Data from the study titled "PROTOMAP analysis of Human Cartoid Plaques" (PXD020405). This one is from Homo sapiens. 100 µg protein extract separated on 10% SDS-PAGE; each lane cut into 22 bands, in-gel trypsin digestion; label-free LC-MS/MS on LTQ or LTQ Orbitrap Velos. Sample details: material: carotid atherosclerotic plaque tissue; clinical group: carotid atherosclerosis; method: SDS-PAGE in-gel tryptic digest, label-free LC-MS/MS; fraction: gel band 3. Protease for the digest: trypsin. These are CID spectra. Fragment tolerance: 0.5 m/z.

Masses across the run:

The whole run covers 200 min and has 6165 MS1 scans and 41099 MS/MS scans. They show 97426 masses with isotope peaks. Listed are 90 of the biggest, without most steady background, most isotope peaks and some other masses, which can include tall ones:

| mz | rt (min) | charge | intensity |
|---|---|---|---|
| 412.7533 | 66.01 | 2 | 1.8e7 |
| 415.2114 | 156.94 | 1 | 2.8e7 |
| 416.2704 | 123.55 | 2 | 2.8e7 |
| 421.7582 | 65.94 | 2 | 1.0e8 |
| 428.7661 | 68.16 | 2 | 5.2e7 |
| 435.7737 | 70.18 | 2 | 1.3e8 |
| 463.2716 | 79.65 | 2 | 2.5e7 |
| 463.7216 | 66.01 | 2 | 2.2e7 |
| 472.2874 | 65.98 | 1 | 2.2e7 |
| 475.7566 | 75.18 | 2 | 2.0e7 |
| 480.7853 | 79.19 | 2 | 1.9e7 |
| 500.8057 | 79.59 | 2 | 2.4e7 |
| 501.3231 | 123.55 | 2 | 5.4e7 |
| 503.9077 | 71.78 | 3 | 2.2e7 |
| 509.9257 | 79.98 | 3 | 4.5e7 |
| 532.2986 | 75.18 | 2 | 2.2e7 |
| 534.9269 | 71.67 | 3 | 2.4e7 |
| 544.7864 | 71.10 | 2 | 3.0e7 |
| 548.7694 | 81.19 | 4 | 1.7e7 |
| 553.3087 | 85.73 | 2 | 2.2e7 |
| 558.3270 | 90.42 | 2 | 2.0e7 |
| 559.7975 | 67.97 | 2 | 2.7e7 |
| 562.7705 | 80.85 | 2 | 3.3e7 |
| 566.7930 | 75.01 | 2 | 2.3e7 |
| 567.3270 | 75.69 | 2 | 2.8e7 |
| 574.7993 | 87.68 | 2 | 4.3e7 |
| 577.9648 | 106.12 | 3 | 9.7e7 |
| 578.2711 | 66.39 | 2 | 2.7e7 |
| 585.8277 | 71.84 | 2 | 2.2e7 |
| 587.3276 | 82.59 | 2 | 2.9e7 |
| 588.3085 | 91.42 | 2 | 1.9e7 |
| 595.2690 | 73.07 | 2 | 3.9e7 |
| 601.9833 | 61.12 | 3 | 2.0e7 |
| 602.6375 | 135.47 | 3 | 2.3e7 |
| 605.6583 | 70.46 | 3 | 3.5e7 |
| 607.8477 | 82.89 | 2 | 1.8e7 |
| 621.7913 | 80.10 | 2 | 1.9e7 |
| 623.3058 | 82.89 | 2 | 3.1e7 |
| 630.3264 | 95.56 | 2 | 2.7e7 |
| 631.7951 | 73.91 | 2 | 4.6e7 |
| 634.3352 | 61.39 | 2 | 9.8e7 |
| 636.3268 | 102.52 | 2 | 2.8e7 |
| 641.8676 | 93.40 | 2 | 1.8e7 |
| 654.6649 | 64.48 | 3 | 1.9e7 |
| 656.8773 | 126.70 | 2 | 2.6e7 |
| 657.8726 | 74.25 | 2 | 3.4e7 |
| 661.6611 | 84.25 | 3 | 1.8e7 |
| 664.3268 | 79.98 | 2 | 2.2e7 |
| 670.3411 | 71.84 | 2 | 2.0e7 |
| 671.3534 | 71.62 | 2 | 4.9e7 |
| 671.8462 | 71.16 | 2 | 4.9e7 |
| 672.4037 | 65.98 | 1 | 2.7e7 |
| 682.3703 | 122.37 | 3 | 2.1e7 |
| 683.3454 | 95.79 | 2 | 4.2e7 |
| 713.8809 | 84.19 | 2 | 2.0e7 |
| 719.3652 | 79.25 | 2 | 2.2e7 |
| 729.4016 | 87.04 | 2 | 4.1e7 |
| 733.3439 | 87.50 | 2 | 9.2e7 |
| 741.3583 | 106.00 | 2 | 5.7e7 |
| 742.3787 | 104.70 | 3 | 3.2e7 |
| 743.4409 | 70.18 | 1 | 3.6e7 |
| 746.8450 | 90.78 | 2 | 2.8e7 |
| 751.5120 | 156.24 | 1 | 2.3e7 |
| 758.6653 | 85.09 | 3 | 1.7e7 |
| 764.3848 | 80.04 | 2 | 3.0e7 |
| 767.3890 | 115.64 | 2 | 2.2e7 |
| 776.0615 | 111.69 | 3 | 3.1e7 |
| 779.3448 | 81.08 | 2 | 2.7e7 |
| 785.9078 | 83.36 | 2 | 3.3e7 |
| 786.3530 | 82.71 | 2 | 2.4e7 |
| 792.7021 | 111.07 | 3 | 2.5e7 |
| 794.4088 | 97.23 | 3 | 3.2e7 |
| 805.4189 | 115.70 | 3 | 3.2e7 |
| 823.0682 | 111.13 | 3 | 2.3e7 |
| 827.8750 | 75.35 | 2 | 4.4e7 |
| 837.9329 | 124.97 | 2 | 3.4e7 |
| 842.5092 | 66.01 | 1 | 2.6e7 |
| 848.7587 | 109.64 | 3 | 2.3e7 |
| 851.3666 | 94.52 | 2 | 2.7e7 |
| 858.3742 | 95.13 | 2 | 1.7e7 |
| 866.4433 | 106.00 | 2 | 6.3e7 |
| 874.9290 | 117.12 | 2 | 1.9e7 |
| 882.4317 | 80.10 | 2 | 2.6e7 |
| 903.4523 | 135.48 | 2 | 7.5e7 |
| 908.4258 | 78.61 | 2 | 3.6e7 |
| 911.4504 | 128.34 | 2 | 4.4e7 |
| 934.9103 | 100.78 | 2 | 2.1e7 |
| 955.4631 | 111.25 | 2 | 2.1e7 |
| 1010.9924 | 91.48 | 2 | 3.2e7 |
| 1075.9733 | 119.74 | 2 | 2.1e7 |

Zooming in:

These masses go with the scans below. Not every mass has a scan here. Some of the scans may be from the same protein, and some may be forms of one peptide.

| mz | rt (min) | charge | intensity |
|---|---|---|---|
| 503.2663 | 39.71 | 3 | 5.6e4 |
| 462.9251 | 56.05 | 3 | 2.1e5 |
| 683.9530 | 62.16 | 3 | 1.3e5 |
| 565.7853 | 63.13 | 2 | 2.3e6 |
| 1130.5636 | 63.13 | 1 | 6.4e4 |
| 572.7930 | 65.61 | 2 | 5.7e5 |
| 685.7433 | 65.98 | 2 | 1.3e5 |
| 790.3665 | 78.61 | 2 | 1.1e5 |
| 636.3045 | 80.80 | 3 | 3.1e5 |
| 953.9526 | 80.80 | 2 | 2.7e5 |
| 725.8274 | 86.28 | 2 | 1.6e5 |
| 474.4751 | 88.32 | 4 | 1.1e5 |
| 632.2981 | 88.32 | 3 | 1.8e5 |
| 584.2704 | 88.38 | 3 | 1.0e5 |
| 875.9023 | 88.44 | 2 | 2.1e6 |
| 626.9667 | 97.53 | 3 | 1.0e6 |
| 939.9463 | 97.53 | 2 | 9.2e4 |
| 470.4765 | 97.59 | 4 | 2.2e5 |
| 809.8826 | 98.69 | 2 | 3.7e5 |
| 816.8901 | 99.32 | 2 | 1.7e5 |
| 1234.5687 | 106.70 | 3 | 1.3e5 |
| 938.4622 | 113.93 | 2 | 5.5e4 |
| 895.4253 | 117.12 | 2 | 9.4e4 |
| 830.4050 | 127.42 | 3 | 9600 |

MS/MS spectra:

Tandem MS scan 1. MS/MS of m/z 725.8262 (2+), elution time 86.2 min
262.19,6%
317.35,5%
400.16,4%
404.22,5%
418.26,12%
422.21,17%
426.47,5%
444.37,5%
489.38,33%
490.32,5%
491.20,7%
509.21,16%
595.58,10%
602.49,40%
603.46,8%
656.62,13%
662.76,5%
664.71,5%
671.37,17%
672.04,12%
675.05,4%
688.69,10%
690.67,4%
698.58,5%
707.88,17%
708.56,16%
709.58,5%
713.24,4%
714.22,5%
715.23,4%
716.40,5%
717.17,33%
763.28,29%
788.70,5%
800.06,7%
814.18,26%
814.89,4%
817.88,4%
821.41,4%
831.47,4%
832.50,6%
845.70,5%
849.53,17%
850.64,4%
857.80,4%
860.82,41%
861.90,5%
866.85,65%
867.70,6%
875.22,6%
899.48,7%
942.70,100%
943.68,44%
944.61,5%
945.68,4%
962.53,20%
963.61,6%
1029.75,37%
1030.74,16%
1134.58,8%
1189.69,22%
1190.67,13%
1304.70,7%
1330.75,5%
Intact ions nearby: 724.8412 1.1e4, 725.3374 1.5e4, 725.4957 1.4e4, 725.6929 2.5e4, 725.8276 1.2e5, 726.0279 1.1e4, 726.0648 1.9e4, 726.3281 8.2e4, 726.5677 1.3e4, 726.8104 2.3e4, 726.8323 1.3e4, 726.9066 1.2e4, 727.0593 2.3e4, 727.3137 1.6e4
Ranking:
- C(pam)SC(cam)SPGWIGDGIK (75%)
Interpreted peaks: 262.19 b2, 317.35 y3, 404.22 b3-H2O, 422.21 b3, 489.38 y5, 490.32 y5 iso1, 491.20 b4-H2O, 509.21 b4, 595.58 y11(2+), 602.49 y6, 603.46 y6 iso1, 717.17 prec-H2O(2+), 788.70 y7, 821.41 a7, 831.47 b7-H2O, 845.70 y8, 849.53 b7, 850.64 b7 iso1, 942.70 y9, 943.68 y9 iso1, 962.53 b8, 963.61 b8 iso1, 1029.75 y10, 1030.74 y10 iso1, 1134.58 b10, 1189.69 y11, 1190.67 y11 iso1, 1304.70 b12

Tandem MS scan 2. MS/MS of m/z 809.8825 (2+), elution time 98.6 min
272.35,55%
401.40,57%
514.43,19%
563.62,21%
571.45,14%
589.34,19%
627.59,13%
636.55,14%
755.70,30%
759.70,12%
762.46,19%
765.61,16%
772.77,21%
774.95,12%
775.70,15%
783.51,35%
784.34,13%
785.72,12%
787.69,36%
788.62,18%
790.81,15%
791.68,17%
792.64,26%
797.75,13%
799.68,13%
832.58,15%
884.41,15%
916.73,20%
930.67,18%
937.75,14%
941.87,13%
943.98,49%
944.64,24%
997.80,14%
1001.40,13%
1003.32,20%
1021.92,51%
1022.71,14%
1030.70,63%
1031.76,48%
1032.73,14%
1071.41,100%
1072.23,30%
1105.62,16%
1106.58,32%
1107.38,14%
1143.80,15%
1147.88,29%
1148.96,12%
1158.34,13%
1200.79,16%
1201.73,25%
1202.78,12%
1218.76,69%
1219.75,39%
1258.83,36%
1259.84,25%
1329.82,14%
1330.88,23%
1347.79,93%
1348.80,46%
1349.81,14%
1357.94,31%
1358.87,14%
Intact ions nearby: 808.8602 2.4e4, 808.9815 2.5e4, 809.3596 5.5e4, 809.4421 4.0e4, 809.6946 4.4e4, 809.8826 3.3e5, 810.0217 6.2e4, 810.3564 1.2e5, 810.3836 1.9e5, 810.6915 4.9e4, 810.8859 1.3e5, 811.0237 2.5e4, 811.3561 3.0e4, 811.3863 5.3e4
Ranking:
- TC(cam)VDINEC(cam)LLEPR (99%)
Interpreted peaks: 272.35 y2, 401.40 y3, 514.43 y4, 571.45 b5-H2O, 589.34 b5, 627.59 y5, 759.70 y12(2+), 787.69 y6, 788.62 y6 iso1, 832.58 b7, 916.73 y7, 1030.70 y8, 1031.76 y8 iso1, 1105.62 b9, 1143.80 y9, 1200.79 b10-H2O, 1201.73 b10-NH3, 1202.78 b10-NH3 iso1, 1218.76 b10, 1219.75 b10 iso1, 1258.83 y10, 1259.84 y10 iso1, 1329.82 b11-H2O, 1347.79 b11, 1348.80 b11 iso1, 1357.94 y11, 1358.87 y11 iso1

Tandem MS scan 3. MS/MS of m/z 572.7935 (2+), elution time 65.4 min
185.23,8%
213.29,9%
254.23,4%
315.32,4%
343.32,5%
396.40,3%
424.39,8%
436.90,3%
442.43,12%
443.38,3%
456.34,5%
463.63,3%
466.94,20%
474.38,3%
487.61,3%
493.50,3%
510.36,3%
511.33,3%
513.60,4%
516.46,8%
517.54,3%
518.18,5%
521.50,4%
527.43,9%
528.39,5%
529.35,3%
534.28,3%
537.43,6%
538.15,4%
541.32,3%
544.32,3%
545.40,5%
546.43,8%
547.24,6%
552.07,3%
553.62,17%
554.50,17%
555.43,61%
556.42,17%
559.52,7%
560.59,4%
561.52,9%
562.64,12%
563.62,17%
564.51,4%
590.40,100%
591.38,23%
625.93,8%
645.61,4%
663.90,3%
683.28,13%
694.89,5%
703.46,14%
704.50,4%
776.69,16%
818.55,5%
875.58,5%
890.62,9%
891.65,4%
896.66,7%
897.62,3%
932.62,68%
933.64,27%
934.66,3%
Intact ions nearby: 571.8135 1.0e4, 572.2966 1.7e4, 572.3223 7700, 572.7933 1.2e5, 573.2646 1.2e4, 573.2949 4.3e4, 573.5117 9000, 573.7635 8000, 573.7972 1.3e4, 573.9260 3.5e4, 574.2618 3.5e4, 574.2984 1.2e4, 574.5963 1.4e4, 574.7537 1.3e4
Ranking:
- LVGGDIPC(pam)SGR (70%)
Interpreted peaks: 185.23 a2, 213.29 b2, 424.39 b5-H2O, 442.43 b5, 443.38 b5 iso1, 466.94 y9(2+), 516.46 y10(2+), 527.43 a6, 537.43 b6-H2O, 555.43 b6, 556.42 b6 iso1, 590.40 y5, 591.38 y5 iso1, 703.46 y6, 704.50 y6 iso1, 818.55 y7, 875.58 y8, 932.62 y9, 933.64 y9 iso1

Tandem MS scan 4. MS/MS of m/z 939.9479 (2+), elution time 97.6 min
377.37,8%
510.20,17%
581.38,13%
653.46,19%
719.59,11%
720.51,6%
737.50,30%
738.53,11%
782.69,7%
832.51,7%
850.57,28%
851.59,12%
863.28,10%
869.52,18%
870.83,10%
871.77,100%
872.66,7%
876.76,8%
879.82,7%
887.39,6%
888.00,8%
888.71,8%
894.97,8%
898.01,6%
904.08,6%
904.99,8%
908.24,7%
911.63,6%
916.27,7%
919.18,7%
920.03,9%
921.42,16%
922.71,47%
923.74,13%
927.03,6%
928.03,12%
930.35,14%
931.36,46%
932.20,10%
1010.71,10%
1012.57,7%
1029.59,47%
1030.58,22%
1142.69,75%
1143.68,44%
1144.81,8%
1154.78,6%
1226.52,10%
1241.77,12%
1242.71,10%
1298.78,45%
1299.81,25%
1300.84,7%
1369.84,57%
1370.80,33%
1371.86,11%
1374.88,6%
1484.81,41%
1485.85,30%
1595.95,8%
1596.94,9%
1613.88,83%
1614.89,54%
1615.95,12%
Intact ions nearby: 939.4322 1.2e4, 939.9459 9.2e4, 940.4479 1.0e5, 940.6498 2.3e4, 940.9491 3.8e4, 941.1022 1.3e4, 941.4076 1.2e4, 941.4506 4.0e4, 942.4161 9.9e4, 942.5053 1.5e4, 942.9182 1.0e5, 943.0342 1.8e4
Ranking:
- HKEDAGVIC(cam)SEFMSLR (99%)
Interpreted peaks: 377.37 b3-H2O, 581.38 b5, 653.46 y5, 719.59 b7-H2O, 737.50 b7, 738.53 b7 iso1, 782.69 y6, 832.51 b8-H2O, 850.57 b8, 851.59 b8 iso1, 869.52 y7, 871.77 y15(2+), 931.36 prec-H2O(2+), 1010.71 b9, 1012.57 y8-NH3, 1029.59 y8, 1030.58 y8 iso1, 1142.69 y9, 1143.68 y9 iso1, 1226.52 b11, 1241.77 y10, 1242.71 y10 iso1, 1298.78 y11, 1299.81 y11 iso1, 1369.84 y12, 1370.80 y12 iso1, 1484.81 y13, 1485.85 y13 iso1, 1613.88 y14, 1614.89 y14 iso1

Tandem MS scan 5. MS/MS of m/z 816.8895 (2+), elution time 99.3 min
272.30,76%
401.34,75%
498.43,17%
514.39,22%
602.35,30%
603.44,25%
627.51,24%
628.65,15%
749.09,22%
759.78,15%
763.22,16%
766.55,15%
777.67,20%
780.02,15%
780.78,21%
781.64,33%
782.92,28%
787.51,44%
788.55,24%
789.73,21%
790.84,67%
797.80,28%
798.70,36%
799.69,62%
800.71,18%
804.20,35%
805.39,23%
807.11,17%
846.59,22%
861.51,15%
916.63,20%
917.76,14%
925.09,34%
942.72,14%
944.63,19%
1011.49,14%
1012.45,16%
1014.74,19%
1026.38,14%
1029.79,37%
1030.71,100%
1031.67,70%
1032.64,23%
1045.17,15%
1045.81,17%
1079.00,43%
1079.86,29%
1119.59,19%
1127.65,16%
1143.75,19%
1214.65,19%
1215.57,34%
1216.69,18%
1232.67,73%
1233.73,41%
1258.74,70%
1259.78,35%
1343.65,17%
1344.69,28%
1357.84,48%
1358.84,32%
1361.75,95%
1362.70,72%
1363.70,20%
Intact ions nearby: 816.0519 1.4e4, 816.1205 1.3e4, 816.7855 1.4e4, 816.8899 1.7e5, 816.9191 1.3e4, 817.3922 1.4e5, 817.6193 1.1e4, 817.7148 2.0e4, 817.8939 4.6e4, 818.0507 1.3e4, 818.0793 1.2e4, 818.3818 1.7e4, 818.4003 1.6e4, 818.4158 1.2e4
Against scan 2, this peptide measures about 14.01 Da heavier. Shared peaks include scan 2's y4, y5, y6, y7, y8, y9, y10 and y11. Shifted by that mass: that scan's b5 to 603.44, b7 to 846.59, b9 to 1119.59, b10 to 1232.67, b11 to 1361.75.
Ranking:
- TC(pam)VDINEC(cam)LLEPR (90%)
Interpreted peaks: 272.30 y2, 401.34 y3, 514.39 y4, 603.44 b5, 627.51 y5, 766.55 y12(2+), 787.51 y6, 788.55 y6 iso1, 846.59 b7, 916.63 y7, 917.76 y7 iso1, 1030.71 y8, 1031.67 y8 iso1, 1119.59 b9, 1143.75 y9, 1214.65 b10-H2O, 1232.67 b10, 1233.73 b10 iso1, 1258.74 y10, 1259.78 y10 iso1, 1343.65 b11-H2O, 1344.69 b11-NH3, 1357.84 y11, 1358.84 y11 iso1, 1361.75 b11, 1362.70 b11 iso1

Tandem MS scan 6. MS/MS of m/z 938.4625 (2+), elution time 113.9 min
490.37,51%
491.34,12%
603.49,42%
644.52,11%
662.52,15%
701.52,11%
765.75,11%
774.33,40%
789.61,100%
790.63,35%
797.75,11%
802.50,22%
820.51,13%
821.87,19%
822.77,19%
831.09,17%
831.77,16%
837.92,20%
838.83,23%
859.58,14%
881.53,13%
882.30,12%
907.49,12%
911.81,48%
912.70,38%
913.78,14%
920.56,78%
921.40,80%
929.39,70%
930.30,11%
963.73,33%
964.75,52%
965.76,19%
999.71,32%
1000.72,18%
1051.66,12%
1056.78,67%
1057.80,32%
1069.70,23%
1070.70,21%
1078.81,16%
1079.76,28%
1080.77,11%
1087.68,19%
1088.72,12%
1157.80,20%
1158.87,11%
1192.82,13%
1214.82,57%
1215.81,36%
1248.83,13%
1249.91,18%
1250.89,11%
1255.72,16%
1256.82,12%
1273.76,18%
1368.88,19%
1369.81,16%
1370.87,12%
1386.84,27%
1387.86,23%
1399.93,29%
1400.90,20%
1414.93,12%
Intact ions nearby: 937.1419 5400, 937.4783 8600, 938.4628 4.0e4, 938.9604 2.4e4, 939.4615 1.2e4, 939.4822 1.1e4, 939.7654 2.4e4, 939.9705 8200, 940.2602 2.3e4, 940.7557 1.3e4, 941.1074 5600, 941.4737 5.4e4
Ranking:
- EAEFGQGTGPIWLN(deam)EVK (95%)
Interpreted peaks: 490.37 y4, 491.34 y4 iso1, 603.49 y5, 644.52 b6-H2O, 662.52 b6, 701.52 b7-H2O, 774.33 y14(2+), 789.61 y6, 790.63 y6 iso1, 802.50 b8-H2O, 820.51 b8, 838.83 y15(2+), 859.58 b9-H2O, 929.39 prec-H2O(2+), 999.71 y8, 1000.72 y8 iso1, 1056.78 y9, 1057.80 y9 iso1, 1069.70 b11-H2O, 1087.68 b11, 1088.72 b11 iso1, 1157.80 y10, 1158.87 y10 iso1, 1214.82 y11, 1215.81 y11 iso1, 1255.72 b12-H2O, 1256.82 b12-H2O iso1, 1273.76 b12, 1368.88 b13-H2O, 1386.84 b13, 1387.86 b13 iso1, 1399.93 y13, 1400.90 y13 iso1

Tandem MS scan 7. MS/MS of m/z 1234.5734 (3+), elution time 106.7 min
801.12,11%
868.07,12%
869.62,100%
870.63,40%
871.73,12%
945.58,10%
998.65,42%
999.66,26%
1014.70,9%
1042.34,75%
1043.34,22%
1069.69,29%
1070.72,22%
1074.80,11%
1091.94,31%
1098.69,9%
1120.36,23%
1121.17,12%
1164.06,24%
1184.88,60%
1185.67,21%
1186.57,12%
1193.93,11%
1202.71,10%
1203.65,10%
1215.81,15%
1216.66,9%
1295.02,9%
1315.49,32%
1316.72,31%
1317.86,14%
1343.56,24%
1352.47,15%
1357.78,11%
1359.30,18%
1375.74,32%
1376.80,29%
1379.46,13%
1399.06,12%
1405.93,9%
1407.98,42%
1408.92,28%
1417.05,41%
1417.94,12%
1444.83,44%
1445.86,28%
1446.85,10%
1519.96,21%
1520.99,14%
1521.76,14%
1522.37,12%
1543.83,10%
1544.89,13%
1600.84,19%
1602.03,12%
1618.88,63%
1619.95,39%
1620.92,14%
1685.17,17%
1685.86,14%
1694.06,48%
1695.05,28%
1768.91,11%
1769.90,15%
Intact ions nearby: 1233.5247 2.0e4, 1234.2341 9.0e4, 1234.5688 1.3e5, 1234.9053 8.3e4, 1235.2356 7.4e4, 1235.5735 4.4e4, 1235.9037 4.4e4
Ranking:
- TEEQKTEVEETAGSVPAEELVEMDAEPQEAEPAK picked at isotope +1 (75%)
Interpreted peaks: 869.62 y8, 870.63 y8 iso1, 945.58 b8, 998.65 y9, 999.66 y9 iso1, 1042.34 y19(2+), 1069.69 y10, 1070.72 y10 iso1, 1091.94 y20(2+), 1120.36 b21-H2O(2+), 1184.88 y11 or b22-H2O(2+), 1193.93 b22(2+), 1203.65 b10, 1352.47 b25(2+), 1357.78 b12-H2O, 1375.74 b12, 1376.80 b12 iso1, 1407.98 b26-H2O(2+), 1417.05 b26(2+), 1444.83 y13, 1445.86 y13 iso1, 1519.96 b14, 1520.99 b14 iso1, 1543.83 y14, 1600.84 b15-H2O, 1602.03 b15-H2O iso1, 1618.88 b15, 1619.95 b15 iso1, 1694.06 b31(2+)

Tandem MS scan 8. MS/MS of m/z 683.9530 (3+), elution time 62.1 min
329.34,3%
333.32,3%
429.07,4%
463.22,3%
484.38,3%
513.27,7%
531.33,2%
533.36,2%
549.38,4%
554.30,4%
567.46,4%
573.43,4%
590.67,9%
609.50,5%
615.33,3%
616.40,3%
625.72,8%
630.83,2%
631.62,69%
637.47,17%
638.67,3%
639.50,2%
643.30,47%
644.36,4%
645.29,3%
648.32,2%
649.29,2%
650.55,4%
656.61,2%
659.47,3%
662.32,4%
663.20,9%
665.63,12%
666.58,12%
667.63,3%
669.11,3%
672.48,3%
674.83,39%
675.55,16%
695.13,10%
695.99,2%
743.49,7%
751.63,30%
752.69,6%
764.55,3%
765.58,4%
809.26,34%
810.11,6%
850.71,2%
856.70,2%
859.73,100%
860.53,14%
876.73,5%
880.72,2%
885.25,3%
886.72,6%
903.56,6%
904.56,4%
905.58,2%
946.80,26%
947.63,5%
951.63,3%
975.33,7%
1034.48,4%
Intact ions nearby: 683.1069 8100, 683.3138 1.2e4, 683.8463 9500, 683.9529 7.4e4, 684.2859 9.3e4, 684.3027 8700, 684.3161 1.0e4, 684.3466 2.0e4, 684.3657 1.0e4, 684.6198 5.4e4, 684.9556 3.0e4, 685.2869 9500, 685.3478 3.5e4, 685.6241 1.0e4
Ranking:
- TGC(pam)TDINEC(cam)EIGAHNC(cam)GK (90%)
Interpreted peaks: 615.33 y5, 631.62 y16(3+), 637.47 y11(2+), 662.32 b6, 695.13 y12(2+), 751.63 y13(2+), 809.26 y14(2+), 859.73 y15(2+), 946.80 y16(2+)

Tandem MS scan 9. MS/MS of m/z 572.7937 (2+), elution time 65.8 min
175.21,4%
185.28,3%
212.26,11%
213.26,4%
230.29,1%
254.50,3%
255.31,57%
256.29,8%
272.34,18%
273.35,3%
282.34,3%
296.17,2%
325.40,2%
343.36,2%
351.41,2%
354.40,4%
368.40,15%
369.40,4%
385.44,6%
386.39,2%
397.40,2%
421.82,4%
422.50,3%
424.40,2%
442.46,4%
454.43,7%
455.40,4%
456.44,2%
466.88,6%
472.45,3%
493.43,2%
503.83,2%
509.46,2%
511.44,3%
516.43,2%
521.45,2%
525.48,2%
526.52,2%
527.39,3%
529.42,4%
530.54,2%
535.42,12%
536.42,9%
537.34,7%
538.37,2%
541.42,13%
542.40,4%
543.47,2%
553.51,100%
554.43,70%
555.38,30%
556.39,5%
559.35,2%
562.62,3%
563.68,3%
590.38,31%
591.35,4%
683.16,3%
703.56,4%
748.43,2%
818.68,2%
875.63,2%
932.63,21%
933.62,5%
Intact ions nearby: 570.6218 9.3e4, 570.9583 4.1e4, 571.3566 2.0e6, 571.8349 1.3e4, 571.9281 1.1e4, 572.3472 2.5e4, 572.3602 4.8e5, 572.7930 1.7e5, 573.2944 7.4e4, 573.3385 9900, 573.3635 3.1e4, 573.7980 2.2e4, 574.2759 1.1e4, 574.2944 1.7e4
Ranking:
- LVGGDIPC(pam)SGR (70%)
Interpreted peaks: 175.21 y1, 185.28 a2, 424.40 b5-H2O, 442.46 b5, 466.88 y9(2+), 516.43 y10(2+), 590.38 y5, 591.35 y5 iso1, 703.56 y6, 932.63 y9, 933.62 y9 iso1

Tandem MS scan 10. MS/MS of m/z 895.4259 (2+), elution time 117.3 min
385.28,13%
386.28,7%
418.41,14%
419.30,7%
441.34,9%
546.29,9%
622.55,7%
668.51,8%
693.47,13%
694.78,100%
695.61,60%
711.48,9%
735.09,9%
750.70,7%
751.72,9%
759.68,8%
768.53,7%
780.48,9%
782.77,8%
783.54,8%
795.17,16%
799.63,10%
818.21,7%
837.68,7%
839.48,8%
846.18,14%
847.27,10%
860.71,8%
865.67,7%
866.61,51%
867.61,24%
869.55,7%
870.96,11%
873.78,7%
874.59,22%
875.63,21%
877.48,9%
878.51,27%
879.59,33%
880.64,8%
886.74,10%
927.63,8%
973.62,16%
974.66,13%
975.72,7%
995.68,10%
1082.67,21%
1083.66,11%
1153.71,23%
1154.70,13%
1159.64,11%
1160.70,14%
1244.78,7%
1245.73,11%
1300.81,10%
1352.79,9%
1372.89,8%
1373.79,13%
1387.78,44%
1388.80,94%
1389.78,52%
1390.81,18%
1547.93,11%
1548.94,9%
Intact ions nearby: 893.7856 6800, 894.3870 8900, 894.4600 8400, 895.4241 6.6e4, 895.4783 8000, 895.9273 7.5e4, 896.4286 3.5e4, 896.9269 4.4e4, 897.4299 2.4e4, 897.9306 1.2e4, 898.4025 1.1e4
Ranking:
- AMSIPMWVDNVQC(pam)PK (75%)
Interpreted peaks: 385.28 b4-H2O, 418.41 y3, 546.29 y4, 694.78 y11(2+), 759.68 y6, 799.63 b7-H2O, 874.59 y7, 886.74 prec-H2O(2+), 973.62 y8, 1159.64 y9, 1244.78 b11, 1372.89 b12, 1387.78 y11

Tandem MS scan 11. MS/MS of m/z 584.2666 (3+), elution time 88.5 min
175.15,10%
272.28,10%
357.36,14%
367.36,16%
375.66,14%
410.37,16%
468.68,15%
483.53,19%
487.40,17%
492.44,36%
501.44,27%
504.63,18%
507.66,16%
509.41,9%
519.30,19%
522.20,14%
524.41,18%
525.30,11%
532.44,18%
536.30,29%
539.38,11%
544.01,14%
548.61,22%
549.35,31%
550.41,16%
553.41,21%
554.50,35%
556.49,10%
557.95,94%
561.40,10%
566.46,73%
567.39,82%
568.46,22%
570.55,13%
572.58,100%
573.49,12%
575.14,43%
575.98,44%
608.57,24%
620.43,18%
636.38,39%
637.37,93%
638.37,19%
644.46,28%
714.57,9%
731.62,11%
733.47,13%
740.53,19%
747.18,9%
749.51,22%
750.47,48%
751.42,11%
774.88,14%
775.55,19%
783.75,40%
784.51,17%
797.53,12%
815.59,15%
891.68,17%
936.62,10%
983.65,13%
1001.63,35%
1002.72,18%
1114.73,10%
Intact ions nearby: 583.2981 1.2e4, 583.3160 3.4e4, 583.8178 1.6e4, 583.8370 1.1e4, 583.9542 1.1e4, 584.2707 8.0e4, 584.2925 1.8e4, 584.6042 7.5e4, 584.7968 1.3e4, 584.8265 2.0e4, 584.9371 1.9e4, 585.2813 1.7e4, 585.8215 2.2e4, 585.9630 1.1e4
Ranking:
- LASPSEETWITC(cam)DNK (90%)
Interpreted peaks: 272.28 b3, 468.68 y7(2+), 492.44 b9-H2O(2+), 501.44 b9(2+), 519.30 y8(2+) or y4-NH3, 536.30 y4, 557.95 b10(2+), 567.39 b6-H2O, 568.46 b6-H2O iso1, 608.57 b11(2+), 637.37 y5, 638.37 y5 iso1, 714.57 b7, 733.47 y6-NH3, 740.53 y12(2+), 750.47 y6, 751.42 y6 iso1, 783.75 y13(2+), 815.59 b8, 936.62 y7, 1001.63 b9, 1002.72 b9 iso1, 1114.73 b10

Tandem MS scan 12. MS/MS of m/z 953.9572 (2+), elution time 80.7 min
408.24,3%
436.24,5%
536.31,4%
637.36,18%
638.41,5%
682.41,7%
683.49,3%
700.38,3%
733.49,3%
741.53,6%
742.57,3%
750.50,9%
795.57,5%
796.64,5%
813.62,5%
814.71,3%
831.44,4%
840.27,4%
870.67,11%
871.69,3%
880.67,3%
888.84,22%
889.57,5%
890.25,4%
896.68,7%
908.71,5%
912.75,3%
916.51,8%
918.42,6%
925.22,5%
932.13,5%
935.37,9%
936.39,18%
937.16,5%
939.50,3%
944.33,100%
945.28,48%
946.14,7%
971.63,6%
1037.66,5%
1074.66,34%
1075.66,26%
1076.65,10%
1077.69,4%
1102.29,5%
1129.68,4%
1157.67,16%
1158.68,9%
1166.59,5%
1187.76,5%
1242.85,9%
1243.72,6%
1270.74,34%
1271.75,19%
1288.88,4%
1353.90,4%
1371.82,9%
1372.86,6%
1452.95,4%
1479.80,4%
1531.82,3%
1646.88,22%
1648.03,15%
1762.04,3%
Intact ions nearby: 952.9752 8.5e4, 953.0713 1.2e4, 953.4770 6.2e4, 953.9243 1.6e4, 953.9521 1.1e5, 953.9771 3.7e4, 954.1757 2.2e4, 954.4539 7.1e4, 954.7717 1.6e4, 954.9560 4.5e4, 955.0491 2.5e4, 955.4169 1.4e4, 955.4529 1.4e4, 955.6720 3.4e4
Compared with scan 11, the neutral mass is about 156.12 Da heavier. Recurring here: that scan's y4, y5, y6 and y7. Moved by the same mass: that scan's b7 to 870.67 (b8 here), b8 to 971.63 (b9 here), b9 to 1157.67 (b10 here), b10 to 1270.74 (b11 here).
Ranking:
- RLASPSEETWITC(cam)DNK (99%)
Interpreted peaks: 536.31 y4, 637.36 y5, 638.41 y5 iso1, 733.49 y6-NH3, 741.53 b7, 742.57 b7 iso1, 750.50 y6, 870.67 b8, 871.69 b8 iso1, 936.39 y7, 971.63 b9, 1037.66 y8, 1129.68 a10, 1157.67 b10, 1158.68 b10 iso1, 1166.59 y9, 1242.85 a11, 1270.74 b11, 1271.75 b11 iso1, 1353.90 b12-H2O, 1371.82 b12, 1372.86 b12 iso1, 1479.80 y12, 1531.82 b13, 1646.88 b14, 1648.03 b14 iso1

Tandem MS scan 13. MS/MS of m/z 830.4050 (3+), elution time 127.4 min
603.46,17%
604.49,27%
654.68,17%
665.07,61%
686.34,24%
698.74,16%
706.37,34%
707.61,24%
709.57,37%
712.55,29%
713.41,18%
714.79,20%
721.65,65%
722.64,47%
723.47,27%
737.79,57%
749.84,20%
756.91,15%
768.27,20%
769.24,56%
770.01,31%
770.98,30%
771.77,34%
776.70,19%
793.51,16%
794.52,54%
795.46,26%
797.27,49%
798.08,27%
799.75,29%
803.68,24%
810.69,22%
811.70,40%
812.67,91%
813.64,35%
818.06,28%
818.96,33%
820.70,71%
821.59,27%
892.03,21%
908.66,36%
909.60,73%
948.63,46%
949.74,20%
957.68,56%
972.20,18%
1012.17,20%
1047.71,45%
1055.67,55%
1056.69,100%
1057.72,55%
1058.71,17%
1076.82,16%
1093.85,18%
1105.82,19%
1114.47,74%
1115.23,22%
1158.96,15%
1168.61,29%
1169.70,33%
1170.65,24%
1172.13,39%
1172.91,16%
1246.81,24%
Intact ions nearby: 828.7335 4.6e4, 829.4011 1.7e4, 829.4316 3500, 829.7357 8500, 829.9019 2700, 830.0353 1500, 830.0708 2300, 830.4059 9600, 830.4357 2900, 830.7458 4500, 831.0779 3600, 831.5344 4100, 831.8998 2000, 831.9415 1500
Ranking:
- TADQ(deam)TSLHLVDFLVQNC(cam)GNLDK (60%)
- TADQTSLHLVDFLVQ(deam)NC(cam)GNLDK (10%)
- TADQTSLHLVDFLVQN(deam)C(cam)GNLDK (5%)
- TADQTSLHLVDFLVQNC(cam)GN(deam)LDK (5%)
The fragments leave the site open.
Interpreted peaks for the leading candidate: 654.68 y11(2+), 706.37 y6, 771.77 b14(2+), 818.06 y14(2+), 820.70 y7, 821.59 y7 iso1, 948.63 y8, 949.74 y8 iso1, 1047.71 y9, 1105.82 b20-H2O(2+), 1172.13 b21(2+)

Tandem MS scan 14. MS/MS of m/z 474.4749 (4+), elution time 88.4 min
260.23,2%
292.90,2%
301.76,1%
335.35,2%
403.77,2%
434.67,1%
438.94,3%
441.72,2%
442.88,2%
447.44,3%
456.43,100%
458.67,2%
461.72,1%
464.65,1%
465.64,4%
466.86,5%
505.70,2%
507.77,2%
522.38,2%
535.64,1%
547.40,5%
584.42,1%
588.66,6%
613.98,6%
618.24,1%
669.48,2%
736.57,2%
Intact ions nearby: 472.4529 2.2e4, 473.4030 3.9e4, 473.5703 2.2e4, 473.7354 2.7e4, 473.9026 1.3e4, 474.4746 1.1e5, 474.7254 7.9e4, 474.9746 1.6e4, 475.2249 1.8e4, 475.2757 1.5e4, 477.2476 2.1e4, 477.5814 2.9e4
Ranking:
- HKEDAGVIC(cam)SEFM(ox)SLR (90%)
Interpreted peaks: 335.35 y5(2+), 522.38 y4, 613.98 b11(2+), 669.48 y5

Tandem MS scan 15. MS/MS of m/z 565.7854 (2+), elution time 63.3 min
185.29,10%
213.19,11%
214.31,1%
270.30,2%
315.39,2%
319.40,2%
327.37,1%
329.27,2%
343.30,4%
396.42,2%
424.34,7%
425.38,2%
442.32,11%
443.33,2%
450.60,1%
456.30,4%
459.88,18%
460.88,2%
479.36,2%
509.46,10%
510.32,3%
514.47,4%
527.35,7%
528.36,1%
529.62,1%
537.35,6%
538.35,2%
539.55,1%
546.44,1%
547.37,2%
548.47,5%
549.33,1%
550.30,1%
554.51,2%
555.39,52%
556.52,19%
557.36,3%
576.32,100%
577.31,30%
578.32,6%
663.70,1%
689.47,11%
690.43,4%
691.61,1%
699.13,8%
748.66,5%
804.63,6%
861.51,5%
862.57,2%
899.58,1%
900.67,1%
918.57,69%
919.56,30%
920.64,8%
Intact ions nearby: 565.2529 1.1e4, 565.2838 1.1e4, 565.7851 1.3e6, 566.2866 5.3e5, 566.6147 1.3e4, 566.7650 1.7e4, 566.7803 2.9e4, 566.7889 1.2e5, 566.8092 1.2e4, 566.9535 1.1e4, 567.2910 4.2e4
Ranking:
- LVGGDIPC(cam)SGR (99%)
Interpreted peaks: 185.29 a2, 213.19 b2, 270.30 b3, 424.34 b5-H2O, 425.38 b5-H2O iso1, 442.32 b5, 443.33 b5 iso1, 459.88 y9(2+), 509.46 y10(2+), 527.35 a6, 537.35 b6-H2O, 538.35 b6-H2O iso1, 555.39 b6, 556.52 b6 iso1, 576.32 y5, 577.31 y5 iso1, 689.47 y6, 690.43 y6 iso1, 861.51 y8, 862.57 y8 iso1, 918.57 y9, 919.56 y9 iso1

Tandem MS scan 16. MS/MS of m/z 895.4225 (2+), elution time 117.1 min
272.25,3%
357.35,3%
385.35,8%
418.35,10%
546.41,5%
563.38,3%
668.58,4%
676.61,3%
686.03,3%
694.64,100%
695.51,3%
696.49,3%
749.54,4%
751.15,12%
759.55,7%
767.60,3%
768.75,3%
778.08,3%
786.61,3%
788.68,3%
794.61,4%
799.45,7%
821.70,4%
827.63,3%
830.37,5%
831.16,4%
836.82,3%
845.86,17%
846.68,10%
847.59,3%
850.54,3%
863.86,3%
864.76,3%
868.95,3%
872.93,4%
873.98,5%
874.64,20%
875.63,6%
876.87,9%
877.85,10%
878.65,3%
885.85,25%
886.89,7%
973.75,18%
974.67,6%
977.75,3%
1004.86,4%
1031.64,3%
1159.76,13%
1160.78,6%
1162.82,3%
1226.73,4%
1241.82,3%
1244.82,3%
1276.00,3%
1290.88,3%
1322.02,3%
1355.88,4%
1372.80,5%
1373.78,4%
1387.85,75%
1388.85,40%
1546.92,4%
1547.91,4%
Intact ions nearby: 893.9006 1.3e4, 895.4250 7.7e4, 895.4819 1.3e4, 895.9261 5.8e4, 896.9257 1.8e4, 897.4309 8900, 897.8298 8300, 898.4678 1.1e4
Ranking:
- AMSIPMWVDNVQC(pam)PK (90%)
Interpreted peaks: 272.25 b3-H2O, 385.35 b4-H2O, 418.35 y3, 546.41 y4, 694.64 y11(2+), 751.15 y12(2+), 759.55 y6, 794.61 y13(2+), 799.45 b7-H2O, 874.64 y7, 875.63 y7 iso1, 973.75 y8, 974.67 y8 iso1, 1031.64 b9, 1159.76 y9, 1160.78 y9 iso1, 1226.73 b11-H2O, 1244.82 b11, 1290.88 y10, 1355.88 b12-NH3, 1372.80 b12, 1373.78 b12 iso1, 1387.85 y11, 1388.85 y11 iso1, 1546.92 b13, 1547.91 b13 iso1

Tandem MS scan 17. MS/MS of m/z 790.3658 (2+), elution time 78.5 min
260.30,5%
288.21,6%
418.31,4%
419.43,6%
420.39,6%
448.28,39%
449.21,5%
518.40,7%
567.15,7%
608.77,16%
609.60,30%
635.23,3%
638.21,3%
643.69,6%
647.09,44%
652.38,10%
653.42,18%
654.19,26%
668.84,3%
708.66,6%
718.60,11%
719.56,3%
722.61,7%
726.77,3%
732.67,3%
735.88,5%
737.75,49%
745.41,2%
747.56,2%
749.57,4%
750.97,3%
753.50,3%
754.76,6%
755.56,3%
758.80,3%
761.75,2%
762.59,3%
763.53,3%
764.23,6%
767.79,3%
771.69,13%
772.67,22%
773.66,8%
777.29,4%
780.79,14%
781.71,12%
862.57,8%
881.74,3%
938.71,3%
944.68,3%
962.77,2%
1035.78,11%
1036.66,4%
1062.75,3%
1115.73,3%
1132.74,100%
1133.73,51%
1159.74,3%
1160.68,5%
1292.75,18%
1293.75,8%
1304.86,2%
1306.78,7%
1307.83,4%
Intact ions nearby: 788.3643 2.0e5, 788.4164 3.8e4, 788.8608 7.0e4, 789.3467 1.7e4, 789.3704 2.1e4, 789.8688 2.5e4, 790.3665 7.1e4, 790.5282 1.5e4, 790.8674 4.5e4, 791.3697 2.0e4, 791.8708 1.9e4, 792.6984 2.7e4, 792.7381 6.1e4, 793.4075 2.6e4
Ranking:
- C(pam)IC(cam)PPGYSLQNEK (75%)
Interpreted peaks: 260.30 a2, 288.21 b2, 420.39 a3, 448.28 b3, 449.21 b3 iso1, 518.40 y4, 647.09 y11(2+), 718.60 y6, 719.56 y6 iso1, 862.57 b7, 881.74 y7, 938.71 y8, 1035.78 y9, 1036.66 y9 iso1, 1062.75 b9, 1115.73 y10-NH3, 1132.74 y10, 1133.73 y10 iso1, 1292.75 y11, 1293.75 y11 iso1, 1304.86 b11

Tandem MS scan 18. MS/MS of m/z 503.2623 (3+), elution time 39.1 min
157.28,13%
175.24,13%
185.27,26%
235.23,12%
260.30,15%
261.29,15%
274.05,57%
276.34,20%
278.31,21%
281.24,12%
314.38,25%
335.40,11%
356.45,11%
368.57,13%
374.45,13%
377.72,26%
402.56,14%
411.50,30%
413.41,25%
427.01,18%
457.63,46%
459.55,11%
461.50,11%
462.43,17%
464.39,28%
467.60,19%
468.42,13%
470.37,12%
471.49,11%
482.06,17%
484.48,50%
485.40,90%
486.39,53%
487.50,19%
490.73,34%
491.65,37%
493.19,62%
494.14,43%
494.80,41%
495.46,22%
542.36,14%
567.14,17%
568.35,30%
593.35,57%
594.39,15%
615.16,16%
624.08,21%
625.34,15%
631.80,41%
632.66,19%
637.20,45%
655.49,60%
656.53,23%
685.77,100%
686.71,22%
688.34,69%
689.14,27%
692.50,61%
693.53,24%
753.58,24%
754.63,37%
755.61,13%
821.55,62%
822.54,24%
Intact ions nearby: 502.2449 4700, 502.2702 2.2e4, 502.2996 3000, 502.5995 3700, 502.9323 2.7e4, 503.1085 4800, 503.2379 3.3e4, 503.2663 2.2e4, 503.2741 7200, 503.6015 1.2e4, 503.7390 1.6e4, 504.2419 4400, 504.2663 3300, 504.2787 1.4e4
Ranking:
- HPAGVYQ(deam)VSGLHNK (80%)
- HPAGVYQVSGLHNK picked at isotope +1 (15%)
The extra dalton could be deamidation or an isotope peak.
Interpreted peaks for the leading candidate: 235.23 b2, 278.31 a3, 377.72 b7(2+) or y7(2+), 462.43 b5, 568.35 y5, 625.34 b6, 655.49 y6, 656.53 y6 iso1, 685.77 y13(2+), 754.63 y7 or b7

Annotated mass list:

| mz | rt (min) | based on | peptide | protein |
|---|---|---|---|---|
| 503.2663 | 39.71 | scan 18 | HPAGVYQ(deam)VSGLHNK (uncertain) | TNS1 |
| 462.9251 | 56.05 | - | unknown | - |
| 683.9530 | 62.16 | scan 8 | TGC(pam)TDINEC(cam)EIGAHNC(cam)GK | FBN1 |
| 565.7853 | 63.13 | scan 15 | LVGGDIPC(cam)SGR | CD163 |
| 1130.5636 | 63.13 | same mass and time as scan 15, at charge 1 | LVGGDIPC(cam)SGR | CD163 |
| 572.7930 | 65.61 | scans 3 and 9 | LVGGDIPC(pam)SGR (uncertain) | CD163, if the peptide is right |
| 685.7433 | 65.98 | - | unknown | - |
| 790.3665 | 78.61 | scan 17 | C(pam)IC(cam)PPGYSLQNEK (uncertain) | FBN1, if the peptide is right |
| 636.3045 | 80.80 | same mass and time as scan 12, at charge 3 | RLASPSEETWITC(cam)DNK | CD163 |
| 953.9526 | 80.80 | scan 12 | RLASPSEETWITC(cam)DNK | CD163 |
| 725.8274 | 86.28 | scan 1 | C(pam)SC(cam)SPGWIGDGIK (uncertain) | FBN1, if the peptide is right |
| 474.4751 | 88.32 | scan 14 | HKEDAGVIC(cam)SEFM(ox)SLR | CD163 |
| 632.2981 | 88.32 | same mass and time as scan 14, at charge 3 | HKEDAGVIC(cam)SEFM(ox)SLR | CD163 |
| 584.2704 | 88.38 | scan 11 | LASPSEETWITC(cam)DNK | CD163 |
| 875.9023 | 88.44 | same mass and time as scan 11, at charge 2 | LASPSEETWITC(cam)DNK | CD163 |
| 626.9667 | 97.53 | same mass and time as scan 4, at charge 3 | HKEDAGVIC(cam)SEFMSLR | CD163 |
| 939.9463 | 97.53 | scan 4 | HKEDAGVIC(cam)SEFMSLR | CD163 |
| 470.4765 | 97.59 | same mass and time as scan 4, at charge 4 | HKEDAGVIC(cam)SEFMSLR | CD163 |
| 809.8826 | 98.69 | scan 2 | TC(cam)VDINEC(cam)LLEPR | FBN1 |
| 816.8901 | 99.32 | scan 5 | TC(pam)VDINEC(cam)LLEPR | FBN1 |
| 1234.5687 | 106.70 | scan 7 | TEEQKTEVEETAGSVPAEELVEMDAEPQEAEPAK picked at isotope +1 (uncertain) | AKAP12, if the peptide is right |
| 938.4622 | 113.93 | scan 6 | EAEFGQGTGPIWLN(deam)EVK | CD163 |
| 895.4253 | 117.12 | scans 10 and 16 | AMSIPMWVDNVQC(pam)PK | CD163 |
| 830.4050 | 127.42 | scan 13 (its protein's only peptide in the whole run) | TADQ(deam)TSLHLVDFLVQNC(cam)GNLDK (uncertain) | ASAP1, if the peptide is right (rests on one peptide) |

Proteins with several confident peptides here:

- Scans 2, 5 and 8: 2 peptides of Fibrillin-1 (FBN1, P35555). These scans cover residues 1318-1335 and 1970-1982 of its 2871 residues. Scans 1 and 17 may belong here too.
- Scans 4, 6, 11, 12, 14, 15 and 16: 6 peptides of Scavenger receptor cysteine-rich type 1 protein M130 (CD163, Q86VB7). These scans cover residues 480-490, 810-825, 883-897, 913-928 and 981-997 of its 1156 residues. Scans 3, 9 and 10 may belong here too.